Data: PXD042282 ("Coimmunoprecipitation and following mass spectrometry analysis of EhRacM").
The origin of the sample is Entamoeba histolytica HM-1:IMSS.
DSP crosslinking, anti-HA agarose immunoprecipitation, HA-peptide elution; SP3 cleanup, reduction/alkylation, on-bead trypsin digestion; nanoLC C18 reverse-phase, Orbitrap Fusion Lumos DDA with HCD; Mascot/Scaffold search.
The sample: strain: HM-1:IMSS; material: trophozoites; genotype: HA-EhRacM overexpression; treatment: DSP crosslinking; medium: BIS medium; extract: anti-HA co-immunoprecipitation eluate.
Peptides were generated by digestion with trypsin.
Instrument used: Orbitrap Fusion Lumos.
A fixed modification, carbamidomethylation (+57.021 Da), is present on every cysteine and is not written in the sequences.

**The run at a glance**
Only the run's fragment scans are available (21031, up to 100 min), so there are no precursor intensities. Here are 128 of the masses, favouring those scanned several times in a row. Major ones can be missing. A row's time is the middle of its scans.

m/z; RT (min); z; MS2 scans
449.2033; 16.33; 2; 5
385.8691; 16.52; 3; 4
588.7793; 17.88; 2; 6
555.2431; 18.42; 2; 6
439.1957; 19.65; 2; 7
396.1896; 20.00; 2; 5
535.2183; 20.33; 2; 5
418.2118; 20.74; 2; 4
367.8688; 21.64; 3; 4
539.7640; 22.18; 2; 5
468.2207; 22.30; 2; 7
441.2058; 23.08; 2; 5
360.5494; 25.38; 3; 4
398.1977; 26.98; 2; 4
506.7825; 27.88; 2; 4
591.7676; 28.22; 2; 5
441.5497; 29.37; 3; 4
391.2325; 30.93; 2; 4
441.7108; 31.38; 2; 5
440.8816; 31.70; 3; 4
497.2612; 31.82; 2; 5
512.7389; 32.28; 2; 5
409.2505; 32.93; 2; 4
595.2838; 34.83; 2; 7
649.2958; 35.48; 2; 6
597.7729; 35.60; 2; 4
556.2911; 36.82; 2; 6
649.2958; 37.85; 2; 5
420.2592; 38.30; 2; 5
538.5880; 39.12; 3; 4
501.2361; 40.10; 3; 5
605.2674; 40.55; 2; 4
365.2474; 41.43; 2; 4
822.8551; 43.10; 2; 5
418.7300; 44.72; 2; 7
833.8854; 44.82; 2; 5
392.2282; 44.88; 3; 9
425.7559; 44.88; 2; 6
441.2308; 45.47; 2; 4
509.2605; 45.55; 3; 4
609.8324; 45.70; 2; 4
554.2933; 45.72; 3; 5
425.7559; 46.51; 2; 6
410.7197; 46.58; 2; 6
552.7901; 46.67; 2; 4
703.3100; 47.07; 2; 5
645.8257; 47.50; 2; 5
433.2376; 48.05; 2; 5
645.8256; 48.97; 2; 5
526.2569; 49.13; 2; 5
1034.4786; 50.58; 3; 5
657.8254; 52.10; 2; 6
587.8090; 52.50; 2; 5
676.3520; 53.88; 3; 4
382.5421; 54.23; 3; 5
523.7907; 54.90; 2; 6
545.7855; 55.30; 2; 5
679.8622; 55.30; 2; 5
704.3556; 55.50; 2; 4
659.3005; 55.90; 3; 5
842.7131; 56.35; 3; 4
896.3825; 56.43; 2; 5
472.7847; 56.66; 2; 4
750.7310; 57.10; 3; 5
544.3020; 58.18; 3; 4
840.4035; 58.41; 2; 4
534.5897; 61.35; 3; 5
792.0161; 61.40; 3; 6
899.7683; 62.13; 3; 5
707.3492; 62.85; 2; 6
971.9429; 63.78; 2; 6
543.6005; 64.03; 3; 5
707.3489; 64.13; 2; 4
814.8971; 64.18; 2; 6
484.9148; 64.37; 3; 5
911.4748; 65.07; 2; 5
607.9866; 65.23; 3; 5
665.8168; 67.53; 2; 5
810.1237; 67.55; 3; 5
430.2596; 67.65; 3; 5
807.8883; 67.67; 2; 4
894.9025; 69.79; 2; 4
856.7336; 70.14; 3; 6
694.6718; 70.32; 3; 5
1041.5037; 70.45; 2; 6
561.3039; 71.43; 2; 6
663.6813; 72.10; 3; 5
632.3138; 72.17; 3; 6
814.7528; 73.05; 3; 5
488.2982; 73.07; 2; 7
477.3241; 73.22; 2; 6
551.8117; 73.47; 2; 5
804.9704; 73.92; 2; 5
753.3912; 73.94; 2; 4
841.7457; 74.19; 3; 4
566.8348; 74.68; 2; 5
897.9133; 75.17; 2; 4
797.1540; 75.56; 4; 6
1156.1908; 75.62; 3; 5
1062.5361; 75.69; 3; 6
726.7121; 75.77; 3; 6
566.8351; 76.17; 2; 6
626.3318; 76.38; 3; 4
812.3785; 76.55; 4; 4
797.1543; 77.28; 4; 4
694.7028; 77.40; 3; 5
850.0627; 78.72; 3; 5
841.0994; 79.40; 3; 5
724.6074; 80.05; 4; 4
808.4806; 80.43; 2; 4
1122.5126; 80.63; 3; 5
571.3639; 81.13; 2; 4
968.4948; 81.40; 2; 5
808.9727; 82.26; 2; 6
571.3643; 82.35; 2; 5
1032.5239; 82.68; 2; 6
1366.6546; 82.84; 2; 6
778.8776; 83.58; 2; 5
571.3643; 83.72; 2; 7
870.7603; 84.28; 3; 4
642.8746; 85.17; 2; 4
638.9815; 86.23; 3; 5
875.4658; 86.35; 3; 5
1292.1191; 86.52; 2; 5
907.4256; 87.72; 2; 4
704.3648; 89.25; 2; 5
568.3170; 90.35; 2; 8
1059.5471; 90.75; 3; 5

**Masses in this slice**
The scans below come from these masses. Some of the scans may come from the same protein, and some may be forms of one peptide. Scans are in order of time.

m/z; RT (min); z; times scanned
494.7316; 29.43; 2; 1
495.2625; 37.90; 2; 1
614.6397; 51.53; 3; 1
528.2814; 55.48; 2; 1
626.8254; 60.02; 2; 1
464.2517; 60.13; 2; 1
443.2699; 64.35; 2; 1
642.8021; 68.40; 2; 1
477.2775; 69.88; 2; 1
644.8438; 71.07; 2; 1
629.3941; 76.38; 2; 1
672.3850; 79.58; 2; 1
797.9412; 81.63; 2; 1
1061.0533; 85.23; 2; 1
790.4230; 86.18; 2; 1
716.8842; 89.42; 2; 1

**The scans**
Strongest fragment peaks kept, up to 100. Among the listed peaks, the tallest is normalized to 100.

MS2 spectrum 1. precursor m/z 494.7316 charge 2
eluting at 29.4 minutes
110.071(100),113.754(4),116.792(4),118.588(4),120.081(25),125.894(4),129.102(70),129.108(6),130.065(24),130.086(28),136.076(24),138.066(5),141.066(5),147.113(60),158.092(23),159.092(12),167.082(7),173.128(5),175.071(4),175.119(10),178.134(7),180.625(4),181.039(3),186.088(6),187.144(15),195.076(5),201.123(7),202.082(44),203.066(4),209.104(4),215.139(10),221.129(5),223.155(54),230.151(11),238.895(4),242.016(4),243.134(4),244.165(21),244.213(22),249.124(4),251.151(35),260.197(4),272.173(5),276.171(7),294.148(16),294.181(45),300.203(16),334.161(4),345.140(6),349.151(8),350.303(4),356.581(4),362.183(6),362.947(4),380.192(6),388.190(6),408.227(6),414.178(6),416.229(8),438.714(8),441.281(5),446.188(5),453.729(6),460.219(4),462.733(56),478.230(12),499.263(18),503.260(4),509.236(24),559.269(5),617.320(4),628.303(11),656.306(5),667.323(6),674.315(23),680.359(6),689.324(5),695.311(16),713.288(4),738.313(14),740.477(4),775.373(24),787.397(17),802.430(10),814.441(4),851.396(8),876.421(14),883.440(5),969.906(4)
Interpreted peaks: [(147.113, "y1"), (294.148, "y2"), (738.313, "y5"), (851.396, "y6"), (251.151, "b2"), (380.192, "b3"), (509.236, "b4"), (695.311, "b5"), (129.102, "y1-H2O"), (130.086, "y1-NH3"), (230.151, "y2-CH4SO"), (416.229, "y3-CH4SO"), (674.315, "y5-CH4SO"), (787.397, "y6-CH4SO"), (362.183, "b3-H2O"), (223.155, "a2"), (667.323, "a5"), (462.733, "precursor-CH4SO++"), (110.071, "H immonium"), (159.092, "W immonium")]
Candidates:
1. HIEEWM[+15.9949]K, probability 99%

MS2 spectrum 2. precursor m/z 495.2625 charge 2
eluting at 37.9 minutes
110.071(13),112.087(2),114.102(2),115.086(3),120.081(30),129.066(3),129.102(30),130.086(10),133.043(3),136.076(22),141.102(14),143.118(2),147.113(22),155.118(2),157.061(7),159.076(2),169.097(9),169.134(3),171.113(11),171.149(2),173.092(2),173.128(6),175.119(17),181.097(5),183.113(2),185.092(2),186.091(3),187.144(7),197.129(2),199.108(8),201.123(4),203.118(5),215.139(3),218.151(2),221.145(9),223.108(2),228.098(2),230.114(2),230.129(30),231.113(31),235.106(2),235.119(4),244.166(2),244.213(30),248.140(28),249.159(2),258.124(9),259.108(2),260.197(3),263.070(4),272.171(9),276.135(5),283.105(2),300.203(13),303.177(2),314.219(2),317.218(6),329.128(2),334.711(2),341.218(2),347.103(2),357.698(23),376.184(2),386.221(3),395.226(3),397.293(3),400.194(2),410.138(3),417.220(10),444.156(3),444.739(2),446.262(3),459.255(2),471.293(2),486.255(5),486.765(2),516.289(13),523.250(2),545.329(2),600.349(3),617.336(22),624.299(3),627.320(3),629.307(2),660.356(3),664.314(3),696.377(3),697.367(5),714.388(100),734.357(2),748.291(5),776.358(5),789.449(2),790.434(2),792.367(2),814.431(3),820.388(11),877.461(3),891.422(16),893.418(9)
Interpreted peaks: [(175.119, "y1"), (303.177, "y2"), (417.220, "y3"), (516.289, "y4"), (617.336, "y5"), (714.388, "y6"), (357.698, "y6++"), (276.135, "b2"), (400.194, "y3-NH3"), (696.377, "y6-H2O"), (697.367, "y6-NH3"), (258.124, "b2-H2O"), (259.108, "b2-NH3"), (248.140, "a2"), (486.255, "precursor-H2O++"), (112.087, "R-NH3 immonium"), (120.081, "F immonium")]
Candidates:
1. QFPTVNQR, probability 99%

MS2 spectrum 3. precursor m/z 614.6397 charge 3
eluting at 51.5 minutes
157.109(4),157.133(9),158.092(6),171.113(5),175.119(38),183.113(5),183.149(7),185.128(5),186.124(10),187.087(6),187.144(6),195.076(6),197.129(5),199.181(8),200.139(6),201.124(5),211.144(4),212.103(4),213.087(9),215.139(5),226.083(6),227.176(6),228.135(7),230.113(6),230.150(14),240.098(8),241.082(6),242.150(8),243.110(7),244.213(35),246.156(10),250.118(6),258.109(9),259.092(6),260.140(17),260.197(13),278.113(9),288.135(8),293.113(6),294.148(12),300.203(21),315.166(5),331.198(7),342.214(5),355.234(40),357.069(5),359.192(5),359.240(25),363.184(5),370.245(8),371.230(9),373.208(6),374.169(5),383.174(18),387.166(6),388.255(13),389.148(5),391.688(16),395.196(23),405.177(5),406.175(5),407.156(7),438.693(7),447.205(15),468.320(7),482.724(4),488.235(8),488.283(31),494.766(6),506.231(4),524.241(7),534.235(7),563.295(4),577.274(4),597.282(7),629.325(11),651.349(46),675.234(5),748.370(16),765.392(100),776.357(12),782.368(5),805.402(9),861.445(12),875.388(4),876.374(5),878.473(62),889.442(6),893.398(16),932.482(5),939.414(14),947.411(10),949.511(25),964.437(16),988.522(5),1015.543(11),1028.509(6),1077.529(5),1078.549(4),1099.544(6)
Interpreted peaks: [(175.119, "y1"), (246.156, "y2"), (359.240, "y3"), (488.283, "y4"), (651.349, "y5"), (765.392, "y6"), (878.473, "y7"), (949.511, "y8"), (230.150, "b2"), (359.192, "b3"), (488.235, "b4"), (383.174, "b6++"), (893.398, "b7"), (447.205, "b7++"), (964.437, "b8"), (482.724, "b8++"), (1077.529, "b9"), (157.109, "y1-H2O"), (158.092, "y1-NH3"), (342.214, "y3-NH3"), (861.445, "y7-NH3"), (932.482, "y8-NH3"), (374.169, "b6-H2O++"), (875.388, "b7-H2O"), (876.374, "b7-NH3"), (438.693, "b7-NH3++"), (947.411, "b8-NH3"), (331.198, "a3"), (157.133, "int. AL-CO"), (185.128, "int. AL"), (200.139, "int. LN-CO"), (228.135, "int. LN"), (241.082, "int. EE-H2O"), (243.110, "int. NQ"), (250.118, "int. YN-CO"), (259.092, "int. EE"), (278.113, "int. YN"), (293.113, "int. EY"), (389.148, "int. EYN-H2O"), (406.175, "int. YNQ"), (407.156, "int. EYN")]
Candidates:
1. TKEEYNQALNYELAR, probability 99%

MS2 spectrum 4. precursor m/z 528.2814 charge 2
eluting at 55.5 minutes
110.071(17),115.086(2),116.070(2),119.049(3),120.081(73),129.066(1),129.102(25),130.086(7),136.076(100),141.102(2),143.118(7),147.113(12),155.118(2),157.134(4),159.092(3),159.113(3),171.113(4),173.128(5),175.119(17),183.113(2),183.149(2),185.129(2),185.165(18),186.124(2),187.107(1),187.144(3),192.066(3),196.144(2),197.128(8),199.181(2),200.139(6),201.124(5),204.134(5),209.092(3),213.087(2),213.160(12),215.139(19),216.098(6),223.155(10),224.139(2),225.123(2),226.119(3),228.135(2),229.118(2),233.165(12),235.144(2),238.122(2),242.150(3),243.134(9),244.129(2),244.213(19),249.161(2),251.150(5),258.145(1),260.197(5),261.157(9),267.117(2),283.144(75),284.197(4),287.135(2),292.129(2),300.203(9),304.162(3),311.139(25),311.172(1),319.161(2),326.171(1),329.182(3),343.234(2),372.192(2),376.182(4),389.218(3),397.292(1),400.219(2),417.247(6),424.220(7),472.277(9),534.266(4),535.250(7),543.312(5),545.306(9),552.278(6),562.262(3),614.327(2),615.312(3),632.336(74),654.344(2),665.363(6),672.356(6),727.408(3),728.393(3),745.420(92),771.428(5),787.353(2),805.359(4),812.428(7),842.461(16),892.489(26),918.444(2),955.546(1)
Interpreted peaks: [(175.119, "y1"), (304.162, "y2"), (417.247, "y3"), (545.306, "y4"), (632.336, "y5"), (745.420, "y6"), (892.489, "y7"), (311.139, "b2"), (424.220, "b3"), (287.135, "y2-NH3"), (400.219, "y3-NH3"), (614.327, "y5-H2O"), (615.312, "y5-NH3"), (727.408, "y6-H2O"), (728.393, "y6-NH3"), (283.144, "a2"), (173.128, "int. IS-CO"), (183.113, "int. IS-H2O"), (201.124, "int. IS"), (215.139, "int. IE-CO"), (216.098, "int. SQ"), (225.123, "int. IE-H2O"), (242.150, "int. QI"), (243.134, "int. IE"), (311.172, "int. ISQ-H2O"), (329.182, "int. ISQ"), (120.081, "F immonium"), (136.076, "Y immonium")]
Candidates:
1. YFISQIER, probability 99%

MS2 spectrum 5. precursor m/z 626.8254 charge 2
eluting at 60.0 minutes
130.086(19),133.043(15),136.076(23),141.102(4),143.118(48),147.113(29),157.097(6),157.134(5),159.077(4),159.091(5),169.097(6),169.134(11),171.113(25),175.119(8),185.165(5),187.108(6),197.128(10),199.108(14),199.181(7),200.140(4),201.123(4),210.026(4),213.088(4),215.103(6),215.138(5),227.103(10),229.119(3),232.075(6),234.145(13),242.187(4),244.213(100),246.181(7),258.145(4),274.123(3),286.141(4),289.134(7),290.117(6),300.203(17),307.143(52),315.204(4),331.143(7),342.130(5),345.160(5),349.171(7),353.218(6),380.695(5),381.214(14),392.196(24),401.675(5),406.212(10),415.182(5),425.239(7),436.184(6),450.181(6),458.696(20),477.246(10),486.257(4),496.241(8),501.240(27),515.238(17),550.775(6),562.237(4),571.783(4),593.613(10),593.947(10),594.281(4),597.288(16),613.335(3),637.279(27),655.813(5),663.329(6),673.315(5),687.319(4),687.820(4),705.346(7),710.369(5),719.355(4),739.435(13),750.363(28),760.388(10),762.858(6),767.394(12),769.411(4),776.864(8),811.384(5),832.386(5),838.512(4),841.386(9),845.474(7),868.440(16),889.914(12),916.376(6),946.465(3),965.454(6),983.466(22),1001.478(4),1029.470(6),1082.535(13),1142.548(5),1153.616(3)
Interpreted peaks: [(147.113, "y1"), (234.145, "y2"), (349.171, "y3"), (496.241, "y4"), (597.288, "y5"), (710.369, "y6"), (767.394, "y7"), (868.440, "y8"), (983.466, "y9"), (1082.535, "y10"), (171.113, "b2"), (486.257, "b5"), (130.086, "y1-NH3"), (750.363, "y7-NH3"), (965.454, "y9-H2O"), (143.118, "a2"), (242.187, "a3")]
Candidates:
1. GIVDTGITFDSK, probability 99%

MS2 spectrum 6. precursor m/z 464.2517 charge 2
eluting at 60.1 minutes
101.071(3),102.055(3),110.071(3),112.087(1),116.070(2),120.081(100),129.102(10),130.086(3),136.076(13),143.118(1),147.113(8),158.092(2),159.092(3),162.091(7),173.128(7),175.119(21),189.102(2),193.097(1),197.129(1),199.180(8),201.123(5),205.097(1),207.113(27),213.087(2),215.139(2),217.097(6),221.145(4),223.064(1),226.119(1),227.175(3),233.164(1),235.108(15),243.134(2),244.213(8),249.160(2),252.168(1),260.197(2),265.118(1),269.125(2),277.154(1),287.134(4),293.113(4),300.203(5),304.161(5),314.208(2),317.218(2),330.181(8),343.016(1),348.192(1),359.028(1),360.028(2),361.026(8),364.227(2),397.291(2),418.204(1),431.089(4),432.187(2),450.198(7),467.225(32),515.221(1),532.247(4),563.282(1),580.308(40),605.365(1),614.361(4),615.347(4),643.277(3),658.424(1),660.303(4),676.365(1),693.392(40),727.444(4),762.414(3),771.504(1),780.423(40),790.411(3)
Interpreted peaks: [(175.119, "y1"), (304.161, "y2"), (467.225, "y3"), (580.308, "y4"), (693.392, "y5"), (780.423, "y6"), (235.108, "b2"), (348.192, "b3"), (158.092, "y1-NH3"), (287.134, "y2-NH3"), (450.198, "y3-NH3"), (563.282, "y4-NH3"), (676.365, "y5-NH3"), (762.414, "y6-H2O"), (217.097, "b2-H2O"), (330.181, "b3-H2O"), (207.113, "a2"), (173.128, "int. SL-CO"), (199.180, "int. LI-CO"), (201.123, "int. SL"), (227.175, "int. LI"), (249.160, "int. IY-CO"), (265.118, "int. YE-CO"), (277.154, "int. IY"), (293.113, "int. YE"), (314.208, "int. SLI"), (102.055, "E immonium"), (112.087, "R-NH3 immonium"), (120.081, "F immonium"), (136.076, "Y immonium")]
Candidates:
1. FSLIYER, probability 99%

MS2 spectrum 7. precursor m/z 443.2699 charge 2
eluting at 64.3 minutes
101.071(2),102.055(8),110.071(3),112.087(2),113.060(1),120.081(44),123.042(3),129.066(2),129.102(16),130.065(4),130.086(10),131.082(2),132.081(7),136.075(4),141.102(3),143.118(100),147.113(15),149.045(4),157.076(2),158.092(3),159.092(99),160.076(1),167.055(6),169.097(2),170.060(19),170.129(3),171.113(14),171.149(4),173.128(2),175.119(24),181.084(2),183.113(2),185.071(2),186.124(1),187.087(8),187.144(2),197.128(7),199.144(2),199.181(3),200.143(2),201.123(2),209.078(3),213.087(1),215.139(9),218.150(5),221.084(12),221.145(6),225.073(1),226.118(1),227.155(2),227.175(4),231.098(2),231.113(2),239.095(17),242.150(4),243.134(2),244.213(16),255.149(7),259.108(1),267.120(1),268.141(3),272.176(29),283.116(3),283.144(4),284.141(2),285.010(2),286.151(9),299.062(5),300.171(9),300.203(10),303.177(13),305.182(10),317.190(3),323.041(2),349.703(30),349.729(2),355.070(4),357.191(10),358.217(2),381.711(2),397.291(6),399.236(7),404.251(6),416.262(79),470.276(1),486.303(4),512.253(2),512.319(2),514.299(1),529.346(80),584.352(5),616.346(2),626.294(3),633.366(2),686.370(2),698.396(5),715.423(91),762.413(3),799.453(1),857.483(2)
Interpreted peaks: [(175.119, "y1"), (303.177, "y2"), (416.262, "y3"), (529.346, "y4"), (715.423, "y5"), (358.217, "y5++"), (171.113, "b2"), (357.191, "b3"), (470.276, "b4"), (158.092, "y1-NH3"), (286.151, "y2-NH3"), (399.236, "y3-NH3"), (512.319, "y4-NH3"), (698.396, "y5-NH3"), (349.703, "y5-NH3++"), (143.118, "a2"), (199.181, "int. II-CO"), (227.175, "int. II"), (242.150, "int. IQ"), (272.176, "int. IW-CO"), (300.171, "int. IW"), (101.071, "Q immonium"), (112.087, "R-NH3 immonium"), (159.092, "W immonium")]
Candidates:
1. GIWIIQR, probability 99%

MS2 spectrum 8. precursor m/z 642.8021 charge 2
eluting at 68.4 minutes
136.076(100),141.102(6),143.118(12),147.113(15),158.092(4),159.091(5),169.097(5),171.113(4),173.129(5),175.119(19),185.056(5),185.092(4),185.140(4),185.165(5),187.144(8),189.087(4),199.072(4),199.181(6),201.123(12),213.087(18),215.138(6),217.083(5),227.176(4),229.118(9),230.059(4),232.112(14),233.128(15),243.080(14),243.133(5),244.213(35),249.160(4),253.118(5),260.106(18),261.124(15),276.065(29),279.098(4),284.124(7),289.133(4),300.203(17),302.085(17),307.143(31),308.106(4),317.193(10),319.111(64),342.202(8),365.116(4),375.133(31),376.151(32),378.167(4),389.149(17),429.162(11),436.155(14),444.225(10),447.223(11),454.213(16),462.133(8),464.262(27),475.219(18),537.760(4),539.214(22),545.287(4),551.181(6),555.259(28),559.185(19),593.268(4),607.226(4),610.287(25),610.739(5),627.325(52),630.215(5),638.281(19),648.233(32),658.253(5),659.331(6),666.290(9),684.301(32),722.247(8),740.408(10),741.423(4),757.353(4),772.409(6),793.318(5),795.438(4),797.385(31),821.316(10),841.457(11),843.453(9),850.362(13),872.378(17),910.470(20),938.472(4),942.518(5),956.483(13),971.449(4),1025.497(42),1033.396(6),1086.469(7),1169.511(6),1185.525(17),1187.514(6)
Interpreted peaks: [(147.113, "y1"), (307.143, "y2"), (454.213, "y3"), (555.259, "y4"), (684.301, "y5"), (797.385, "y6"), (910.470, "y7"), (1025.497, "y8"), (1185.525, "y9"), (593.268, "y9++"), (260.106, "b2"), (375.133, "b3"), (289.133, "y2-H2O"), (666.290, "y5-H2O"), (447.223, "y7-NH3++"), (232.112, "a2"), (342.202, "int. DLL"), (378.167, "int. ETF"), (389.149, "int. CDL")]
Candidates:
1. VCDLLETFCK, probability 99%
Looks chimeric with: KWEPTDDVDTLYFAAR, 3+, precursor 642.98. Ions: y1 175.119, y3 317.193, b3 444.225, y4 464.262, y5 627.325, y6 740.408, b6 757.353, y7 841.457, b7 872.378, y8 956.483, b8 971.449, b9 1086.469, b10 1187.514

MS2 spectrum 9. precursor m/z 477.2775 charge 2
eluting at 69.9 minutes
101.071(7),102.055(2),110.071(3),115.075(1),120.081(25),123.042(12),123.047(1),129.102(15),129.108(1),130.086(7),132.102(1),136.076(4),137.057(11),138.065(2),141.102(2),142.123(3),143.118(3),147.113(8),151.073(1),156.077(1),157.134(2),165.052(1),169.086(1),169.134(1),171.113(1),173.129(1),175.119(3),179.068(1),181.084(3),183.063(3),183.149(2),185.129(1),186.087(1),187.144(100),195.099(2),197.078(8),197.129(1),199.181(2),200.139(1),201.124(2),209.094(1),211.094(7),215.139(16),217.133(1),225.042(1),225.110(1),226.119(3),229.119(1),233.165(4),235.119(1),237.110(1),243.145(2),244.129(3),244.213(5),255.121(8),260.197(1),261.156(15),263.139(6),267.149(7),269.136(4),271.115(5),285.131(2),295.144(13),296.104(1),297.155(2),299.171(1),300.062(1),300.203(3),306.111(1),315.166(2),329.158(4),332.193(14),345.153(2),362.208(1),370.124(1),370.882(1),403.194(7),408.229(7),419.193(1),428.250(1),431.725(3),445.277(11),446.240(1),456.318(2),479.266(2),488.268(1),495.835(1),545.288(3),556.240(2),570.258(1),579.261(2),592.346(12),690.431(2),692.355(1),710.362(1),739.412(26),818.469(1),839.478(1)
Interpreted peaks: [(147.113, "y1"), (261.156, "y2"), (332.193, "y3"), (445.277, "y4"), (592.346, "y5"), (739.412, "y6"), (215.139, "b2"), (362.208, "b3"), (129.102, "y1-H2O"), (130.086, "y1-NH3"), (243.145, "y2-H2O"), (244.129, "y2-NH3"), (315.166, "y3-NH3"), (428.250, "y4-NH3"), (197.129, "b2-H2O"), (187.144, "a2"), (157.134, "int. LA-CO"), (185.129, "int. LA"), (186.087, "int. AN"), (267.149, "int. FF-CO"), (295.144, "int. FF"), (299.171, "int. LAN"), (408.229, "int. LFF"), (446.240, "int. FLAN"), (479.266, "int. FFLA"), (120.081, "F immonium")]
Candidates:
1. TLFFLANK, probability 99%

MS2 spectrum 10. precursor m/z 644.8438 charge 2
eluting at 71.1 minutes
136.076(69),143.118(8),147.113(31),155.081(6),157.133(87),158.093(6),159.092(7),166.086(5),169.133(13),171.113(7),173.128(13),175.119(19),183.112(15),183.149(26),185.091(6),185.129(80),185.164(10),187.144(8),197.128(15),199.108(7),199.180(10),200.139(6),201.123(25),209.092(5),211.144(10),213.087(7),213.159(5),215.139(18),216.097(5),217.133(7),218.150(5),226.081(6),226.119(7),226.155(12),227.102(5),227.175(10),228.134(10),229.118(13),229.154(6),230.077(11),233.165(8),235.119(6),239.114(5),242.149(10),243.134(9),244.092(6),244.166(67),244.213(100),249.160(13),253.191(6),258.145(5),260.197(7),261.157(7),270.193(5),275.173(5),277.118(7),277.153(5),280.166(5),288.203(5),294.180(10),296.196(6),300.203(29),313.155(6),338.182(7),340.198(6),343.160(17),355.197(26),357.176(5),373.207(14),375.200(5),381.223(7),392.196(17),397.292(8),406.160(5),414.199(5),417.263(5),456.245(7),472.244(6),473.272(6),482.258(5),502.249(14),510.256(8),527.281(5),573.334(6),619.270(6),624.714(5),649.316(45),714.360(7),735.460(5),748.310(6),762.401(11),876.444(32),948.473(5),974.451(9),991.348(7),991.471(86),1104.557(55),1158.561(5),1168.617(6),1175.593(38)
Interpreted peaks: [(147.113, "y1"), (244.166, "y2"), (373.207, "y3"), (502.249, "y4"), (649.316, "y5"), (762.401, "y6"), (876.444, "y7"), (991.471, "y8"), (1104.557, "y9"), (1175.593, "y10"), (185.129, "b2"), (527.281, "b5"), (226.155, "y2-H2O"), (355.197, "y3-H2O"), (974.451, "y8-NH3"), (1158.561, "y10-NH3"), (510.256, "b5-NH3"), (157.133, "a2"), (199.108, "int. EP-CO"), (200.139, "int. NL-CO"), (201.123, "int. ID-CO"), (209.092, "int. EP-H2O"), (227.102, "int. EP"), (228.134, "int. NL"), (229.118, "int. ID"), (230.077, "int. DN"), (233.165, "int. LF-CO"), (261.157, "int. LF"), (277.118, "int. FE"), (343.160, "int. IDN"), (375.200, "int. NLF"), (406.160, "int. FEE"), (414.199, "int. AIDN"), (456.245, "int. IDNL")]
Candidates:
1. IAIDNLFEEPK, probability 99%

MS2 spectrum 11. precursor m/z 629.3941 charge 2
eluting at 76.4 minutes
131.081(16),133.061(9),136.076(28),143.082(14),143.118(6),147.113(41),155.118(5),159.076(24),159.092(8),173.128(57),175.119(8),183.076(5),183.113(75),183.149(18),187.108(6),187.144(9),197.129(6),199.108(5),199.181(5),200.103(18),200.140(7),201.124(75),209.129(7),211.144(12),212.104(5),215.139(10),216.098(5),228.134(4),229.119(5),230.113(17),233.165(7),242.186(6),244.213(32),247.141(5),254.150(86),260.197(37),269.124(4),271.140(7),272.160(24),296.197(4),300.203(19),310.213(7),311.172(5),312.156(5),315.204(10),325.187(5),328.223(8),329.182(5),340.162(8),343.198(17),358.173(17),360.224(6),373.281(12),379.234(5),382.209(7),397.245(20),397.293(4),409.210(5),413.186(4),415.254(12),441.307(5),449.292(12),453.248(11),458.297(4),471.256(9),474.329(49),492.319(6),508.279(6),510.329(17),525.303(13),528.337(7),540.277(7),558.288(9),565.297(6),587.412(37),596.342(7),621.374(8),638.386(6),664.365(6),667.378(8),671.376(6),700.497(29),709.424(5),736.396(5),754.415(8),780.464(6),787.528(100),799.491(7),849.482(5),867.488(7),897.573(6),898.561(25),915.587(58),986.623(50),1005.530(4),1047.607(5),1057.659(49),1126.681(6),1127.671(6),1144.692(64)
Interpreted peaks: [(147.113, "y1"), (260.197, "y2"), (373.281, "y3"), (474.329, "y4"), (587.412, "y5"), (700.497, "y6"), (787.528, "y7"), (915.587, "y8"), (458.297, "y8++"), (986.623, "y9"), (1057.659, "y10"), (1144.692, "y11"), (201.124, "b2"), (272.160, "b3"), (343.198, "b4"), (471.256, "b5"), (558.288, "b6"), (671.376, "b7"), (242.186, "y2-H2O"), (897.573, "y8-H2O"), (898.561, "y8-NH3"), (449.292, "y8-H2O++"), (1126.681, "y11-H2O"), (1127.671, "y11-NH3"), (183.113, "b2-H2O"), (254.150, "b3-H2O"), (325.187, "b4-H2O"), (453.248, "b5-H2O"), (540.277, "b6-H2O"), (867.488, "b9-H2O"), (173.128, "a2"), (315.204, "a4"), (131.081, "int. SA-CO"), (143.082, "int. AA"), (159.076, "int. SA"), (187.144, "int. IT-CO"), (197.129, "int. IT-H2O"), (200.103, "int. AQ"), (212.104, "int. SAA-H2O"), (215.139, "int. IT"), (216.098, "int. QS"), (230.113, "int. SAA"), (271.140, "int. AAQ"), (310.213, "int. IIT-H2O"), (311.172, "int. QSI-H2O"), (328.223, "int. IIT"), (329.182, "int. QSI"), (358.173, "int. SAAQ"), (415.254, "int. SIIT"), (441.307, "int. IITI")]
Candidates:
1. ISAAQSIITILK, probability 99%

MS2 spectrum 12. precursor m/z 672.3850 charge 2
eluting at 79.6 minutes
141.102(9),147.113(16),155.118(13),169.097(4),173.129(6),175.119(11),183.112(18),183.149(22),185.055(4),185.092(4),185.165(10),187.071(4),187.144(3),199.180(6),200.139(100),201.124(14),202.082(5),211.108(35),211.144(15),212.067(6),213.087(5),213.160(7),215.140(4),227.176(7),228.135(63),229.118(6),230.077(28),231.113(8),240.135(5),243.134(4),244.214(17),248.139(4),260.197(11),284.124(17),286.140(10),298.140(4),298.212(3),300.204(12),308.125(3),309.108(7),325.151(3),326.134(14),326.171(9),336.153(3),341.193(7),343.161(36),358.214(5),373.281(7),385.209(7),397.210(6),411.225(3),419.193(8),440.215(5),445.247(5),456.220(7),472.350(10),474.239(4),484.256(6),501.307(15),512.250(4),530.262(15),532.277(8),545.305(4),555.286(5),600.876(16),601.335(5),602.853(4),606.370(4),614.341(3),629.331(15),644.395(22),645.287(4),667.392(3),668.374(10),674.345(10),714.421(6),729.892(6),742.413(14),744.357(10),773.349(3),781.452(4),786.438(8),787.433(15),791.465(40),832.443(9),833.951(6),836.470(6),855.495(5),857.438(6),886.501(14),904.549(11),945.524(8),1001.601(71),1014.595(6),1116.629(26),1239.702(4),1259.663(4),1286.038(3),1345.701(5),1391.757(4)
Interpreted peaks: [(147.113, "y1"), (260.197, "y2"), (373.281, "y3"), (472.350, "y4"), (644.395, "y6"), (791.465, "y7"), (904.549, "y8"), (1001.601, "y9"), (501.307, "y9++"), (1116.629, "y10"), (228.135, "b2"), (343.161, "b3"), (440.215, "b4"), (211.108, "b2-NH3"), (325.151, "b3-H2O"), (326.134, "b3-NH3"), (200.139, "a2"), (183.149, "int. PL-CO"), (185.092, "int. DP-CO"), (185.165, "int. VI-CO"), (199.180, "int. II-CO"), (201.124, "int. LD-CO"), (211.144, "int. PL"), (213.087, "int. DP"), (213.160, "int. VI"), (227.176, "int. II"), (229.118, "int. LD"), (326.171, "int. LDP"), (358.214, "int. PLF"), (385.209, "int. GDVI"), (419.193, "int. FGDV"), (530.262, "int. PLFGD"), (629.331, "int. PLFGDV")]
Candidates:
1. NLDPLFGDVIIK, probability 99%
Looks chimeric with: DNLVILSDEKVLEELQR, 3+, precursor 671.70. Ions: y1 175.119, b2 230.077, y4 545.305, y5 674.345, y6 787.433, y7 886.501, y8 1014.595, y11 1345.701

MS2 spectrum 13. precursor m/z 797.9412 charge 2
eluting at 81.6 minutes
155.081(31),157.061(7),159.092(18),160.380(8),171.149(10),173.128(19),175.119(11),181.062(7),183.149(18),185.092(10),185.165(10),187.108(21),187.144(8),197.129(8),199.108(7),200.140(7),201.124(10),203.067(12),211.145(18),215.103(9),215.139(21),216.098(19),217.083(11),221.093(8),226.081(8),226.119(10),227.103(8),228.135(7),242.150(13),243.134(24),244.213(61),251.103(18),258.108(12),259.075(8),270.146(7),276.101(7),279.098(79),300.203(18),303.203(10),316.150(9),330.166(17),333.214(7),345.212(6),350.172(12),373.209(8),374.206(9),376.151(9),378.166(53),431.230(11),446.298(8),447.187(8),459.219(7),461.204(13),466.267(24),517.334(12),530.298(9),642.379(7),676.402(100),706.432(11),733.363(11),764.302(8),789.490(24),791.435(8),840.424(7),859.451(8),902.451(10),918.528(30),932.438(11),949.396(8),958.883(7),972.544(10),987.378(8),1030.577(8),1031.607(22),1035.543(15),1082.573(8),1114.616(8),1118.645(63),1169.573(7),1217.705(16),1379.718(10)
Interpreted peaks: [(303.203, "y3"), (466.267, "y4"), (676.402, "y6"), (789.490, "y7"), (918.528, "y8"), (1031.607, "y9"), (1118.645, "y10"), (1217.705, "y11"), (279.098, "b2"), (378.166, "b3"), (459.219, "b4-H2O"), (251.103, "a2"), (350.172, "a3"), (330.166, "int. SIE"), (374.206, "int. PLY"), (431.230, "int. PLYG"), (530.298, "int. PLYGV")]
Candidates:
1. YDVVSIEIPLYGVK, probability 99%

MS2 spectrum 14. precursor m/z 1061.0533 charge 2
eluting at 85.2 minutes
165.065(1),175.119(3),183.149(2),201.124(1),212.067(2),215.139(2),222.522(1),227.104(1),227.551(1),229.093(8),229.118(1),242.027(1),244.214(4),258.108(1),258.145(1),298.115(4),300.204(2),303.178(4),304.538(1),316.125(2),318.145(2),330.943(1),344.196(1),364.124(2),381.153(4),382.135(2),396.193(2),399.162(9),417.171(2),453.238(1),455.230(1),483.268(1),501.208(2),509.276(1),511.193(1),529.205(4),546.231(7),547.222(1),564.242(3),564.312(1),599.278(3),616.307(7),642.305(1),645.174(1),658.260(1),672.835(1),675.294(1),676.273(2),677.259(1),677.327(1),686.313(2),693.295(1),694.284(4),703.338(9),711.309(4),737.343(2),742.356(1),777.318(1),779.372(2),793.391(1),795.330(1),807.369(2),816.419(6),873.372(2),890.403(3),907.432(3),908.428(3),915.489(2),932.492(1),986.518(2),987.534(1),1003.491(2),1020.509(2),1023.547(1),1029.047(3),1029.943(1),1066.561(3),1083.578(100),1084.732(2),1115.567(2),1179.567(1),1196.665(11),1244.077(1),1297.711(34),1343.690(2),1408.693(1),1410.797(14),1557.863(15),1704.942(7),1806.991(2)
Interpreted peaks: [(175.119, "y1"), (303.178, "y2"), (616.307, "y5"), (703.338, "y6"), (816.419, "y7"), (915.489, "y8"), (986.518, "y9"), (1083.578, "y10"), (1196.665, "y11"), (1297.711, "y12"), (1410.797, "y13"), (1557.863, "y14"), (1704.942, "y15"), (229.093, "b2"), (316.125, "b3"), (417.171, "b4"), (564.242, "b5"), (711.309, "b6"), (599.278, "y5-NH3"), (686.313, "y6-NH3"), (1066.561, "y10-NH3"), (212.067, "b2-NH3"), (298.115, "b3-H2O"), (399.162, "b4-H2O"), (546.231, "b5-H2O"), (693.295, "b6-H2O"), (694.284, "b6-NH3"), (807.369, "b7-NH3"), (907.432, "b8-H2O"), (1020.509, "b9-H2O"), (201.124, "int. LS"), (215.139, "int. IT"), (258.108, "int. EQ"), (396.193, "int. TFF"), (509.276, "int. TFFI"), (908.428, "b8-H2O isotope")]
Candidates:
1. NNSTFFITIPAVLSPSEQR, probability 99%

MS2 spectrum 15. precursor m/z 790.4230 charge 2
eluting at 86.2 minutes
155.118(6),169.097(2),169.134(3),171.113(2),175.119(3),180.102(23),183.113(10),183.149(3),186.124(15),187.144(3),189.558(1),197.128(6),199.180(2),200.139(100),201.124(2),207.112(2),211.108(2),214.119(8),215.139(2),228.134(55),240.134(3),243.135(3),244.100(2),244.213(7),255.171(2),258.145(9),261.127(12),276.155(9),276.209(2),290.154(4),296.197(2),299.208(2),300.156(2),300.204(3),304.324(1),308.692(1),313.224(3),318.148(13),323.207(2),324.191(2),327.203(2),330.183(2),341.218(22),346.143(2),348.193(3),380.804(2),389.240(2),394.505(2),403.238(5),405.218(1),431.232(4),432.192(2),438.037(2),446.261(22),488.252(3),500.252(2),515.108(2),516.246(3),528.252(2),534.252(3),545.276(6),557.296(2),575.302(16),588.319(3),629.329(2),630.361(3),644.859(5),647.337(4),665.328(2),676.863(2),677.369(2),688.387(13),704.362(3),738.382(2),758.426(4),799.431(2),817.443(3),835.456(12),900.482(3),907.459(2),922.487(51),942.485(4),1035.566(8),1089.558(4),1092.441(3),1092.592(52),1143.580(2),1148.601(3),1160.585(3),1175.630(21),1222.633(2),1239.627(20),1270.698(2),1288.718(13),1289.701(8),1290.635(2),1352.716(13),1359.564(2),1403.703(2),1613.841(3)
Interpreted peaks: [(276.155, "y2"), (389.240, "y3"), (446.261, "y4"), (575.302, "y5"), (688.387, "y6"), (835.456, "y7"), (922.487, "y8"), (1035.566, "y9"), (1092.592, "y10"), (1239.627, "y11"), (1352.716, "y12"), (676.863, "y12++"), (228.134, "b2"), (341.218, "b3"), (488.252, "b4"), (545.276, "b5"), (258.145, "y2-H2O"), (557.296, "y5-H2O"), (817.443, "y7-H2O"), (1175.630, "y11-CH4SO"), (1288.718, "y12-CH4SO"), (644.859, "y12-CH4SO++"), (211.108, "b2-NH3"), (323.207, "b3-H2O"), (324.191, "b3-NH3"), (528.252, "b5-NH3"), (200.139, "a2"), (313.224, "a3"), (758.426, "precursor-CH4SO++"), (171.113, "int. GI"), (183.113, "int. IS-H2O"), (201.124, "int. IS"), (215.139, "int. LE-CO"), (243.135, "int. LE"), (261.127, "int. LM[+15.9949]"), (300.156, "int. LEG"), (318.148, "int. LM[+15.9949]G"), (330.183, "int. ISF-H2O"), (348.193, "int. ISF"), (431.232, "int. ILM[+15.9949]G"), (677.369, "y12++ isotope")]
Candidates:
1. NILM[+15.9949]GISFLEGIEK, probability 99%

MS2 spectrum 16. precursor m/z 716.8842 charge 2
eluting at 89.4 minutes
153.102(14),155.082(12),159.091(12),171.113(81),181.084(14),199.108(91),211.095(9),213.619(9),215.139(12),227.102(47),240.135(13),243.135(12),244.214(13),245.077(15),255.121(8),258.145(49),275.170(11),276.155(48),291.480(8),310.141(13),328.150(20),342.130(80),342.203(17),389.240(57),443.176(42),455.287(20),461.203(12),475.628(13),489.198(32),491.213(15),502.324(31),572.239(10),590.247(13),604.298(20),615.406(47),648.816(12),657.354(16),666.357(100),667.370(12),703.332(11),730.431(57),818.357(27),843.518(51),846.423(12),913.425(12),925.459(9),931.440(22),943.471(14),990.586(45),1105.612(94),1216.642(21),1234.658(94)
Interpreted peaks: [(276.155, "y2"), (389.240, "y3"), (502.324, "y4"), (615.406, "y5"), (730.431, "y6"), (843.518, "y7"), (990.586, "y8"), (1105.612, "y9"), (1234.658, "y10"), (666.357, "y11++"), (199.108, "b2"), (328.150, "b3"), (443.176, "b4"), (590.247, "b5"), (703.332, "b6"), (818.357, "b7"), (931.440, "b8"), (258.145, "y2-H2O"), (1216.642, "y10-H2O"), (657.354, "y11-H2O++"), (310.141, "b3-H2O"), (572.239, "b5-H2O"), (913.425, "b8-H2O"), (171.113, "a2"), (215.139, "int. LE-CO"), (227.102, "int. PE"), (243.135, "int. LE"), (245.077, "int. ED"), (342.130, "int. PED"), (342.203, "int. IDL"), (455.287, "int. IDLL"), (489.198, "int. PEDF"), (491.213, "int. DFID")]
Candidates:
1. TPEDFIDLLLEK, probability 99%

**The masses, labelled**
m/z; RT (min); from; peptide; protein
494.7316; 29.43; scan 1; HIEEWM[+15.9949]K; Uncharacterized protein (C4M457)
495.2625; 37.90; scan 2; QFPTVNQR; MHD domain-containing protein (C4M721)
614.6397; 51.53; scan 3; TKEEYNQALNYELAR; MHD domain-containing protein (C4M721)
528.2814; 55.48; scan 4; YFISQIER; Uncharacterized protein (C4M457)
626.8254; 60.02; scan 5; GIVDTGITFDSK; Uncharacterized protein (C4M457)
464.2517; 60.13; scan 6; FSLIYER; Uncharacterized protein (C4M457)
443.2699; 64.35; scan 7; GIWIIQR; MHD domain-containing protein (C4M721)
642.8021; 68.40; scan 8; VCDLLETFCK; Uncharacterized protein (C4M457)
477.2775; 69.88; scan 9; TLFFLANK; Uncharacterized protein (C4M457)
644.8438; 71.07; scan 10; IAIDNLFEEPK; Centromeric protein E, putative (C4LV85)
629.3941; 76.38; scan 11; ISAAQSIITILK; Uncharacterized protein (C4M457)
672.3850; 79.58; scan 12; NLDPLFGDVIIK; Centromeric protein E, putative (C4LV85)
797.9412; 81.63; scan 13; YDVVSIEIPLYGVK; MHD domain-containing protein (C4M721)
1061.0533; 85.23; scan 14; NNSTFFITIPAVLSPSEQR; MHD domain-containing protein (C4M721)
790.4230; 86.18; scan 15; NILM[+15.9949]GISFLEGIEK; MHD domain-containing protein (C4M721)
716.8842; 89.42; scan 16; TPEDFIDLLLEK; Centromeric protein E, putative (C4LV85)

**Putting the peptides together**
- Scans 1, 4, 5, 6, 8, 9 and 11: 7 peptides of Uncharacterized protein (EHI_030450, C4M457). These scans cover residues 20-31, 137-144, 658-667, 695-701, 769-776, 851-857 and 881-892 of its 930 residues.
- Scans 2, 3, 7, 13, 14 and 15: 6 peptides of MHD domain-containing protein (EHI_189900, C4M721). These scans cover residues 6-12, 40-47, 117-135, 142-155, 168-182 and 368-381 of its 509 residues.
- Scans 10, 12 and 16: 3 peptides of Centromeric protein E, putative (EHI_183120, C4LV85). These scans cover residues 394-405, 466-477 and 658-668 of its 1056 residues.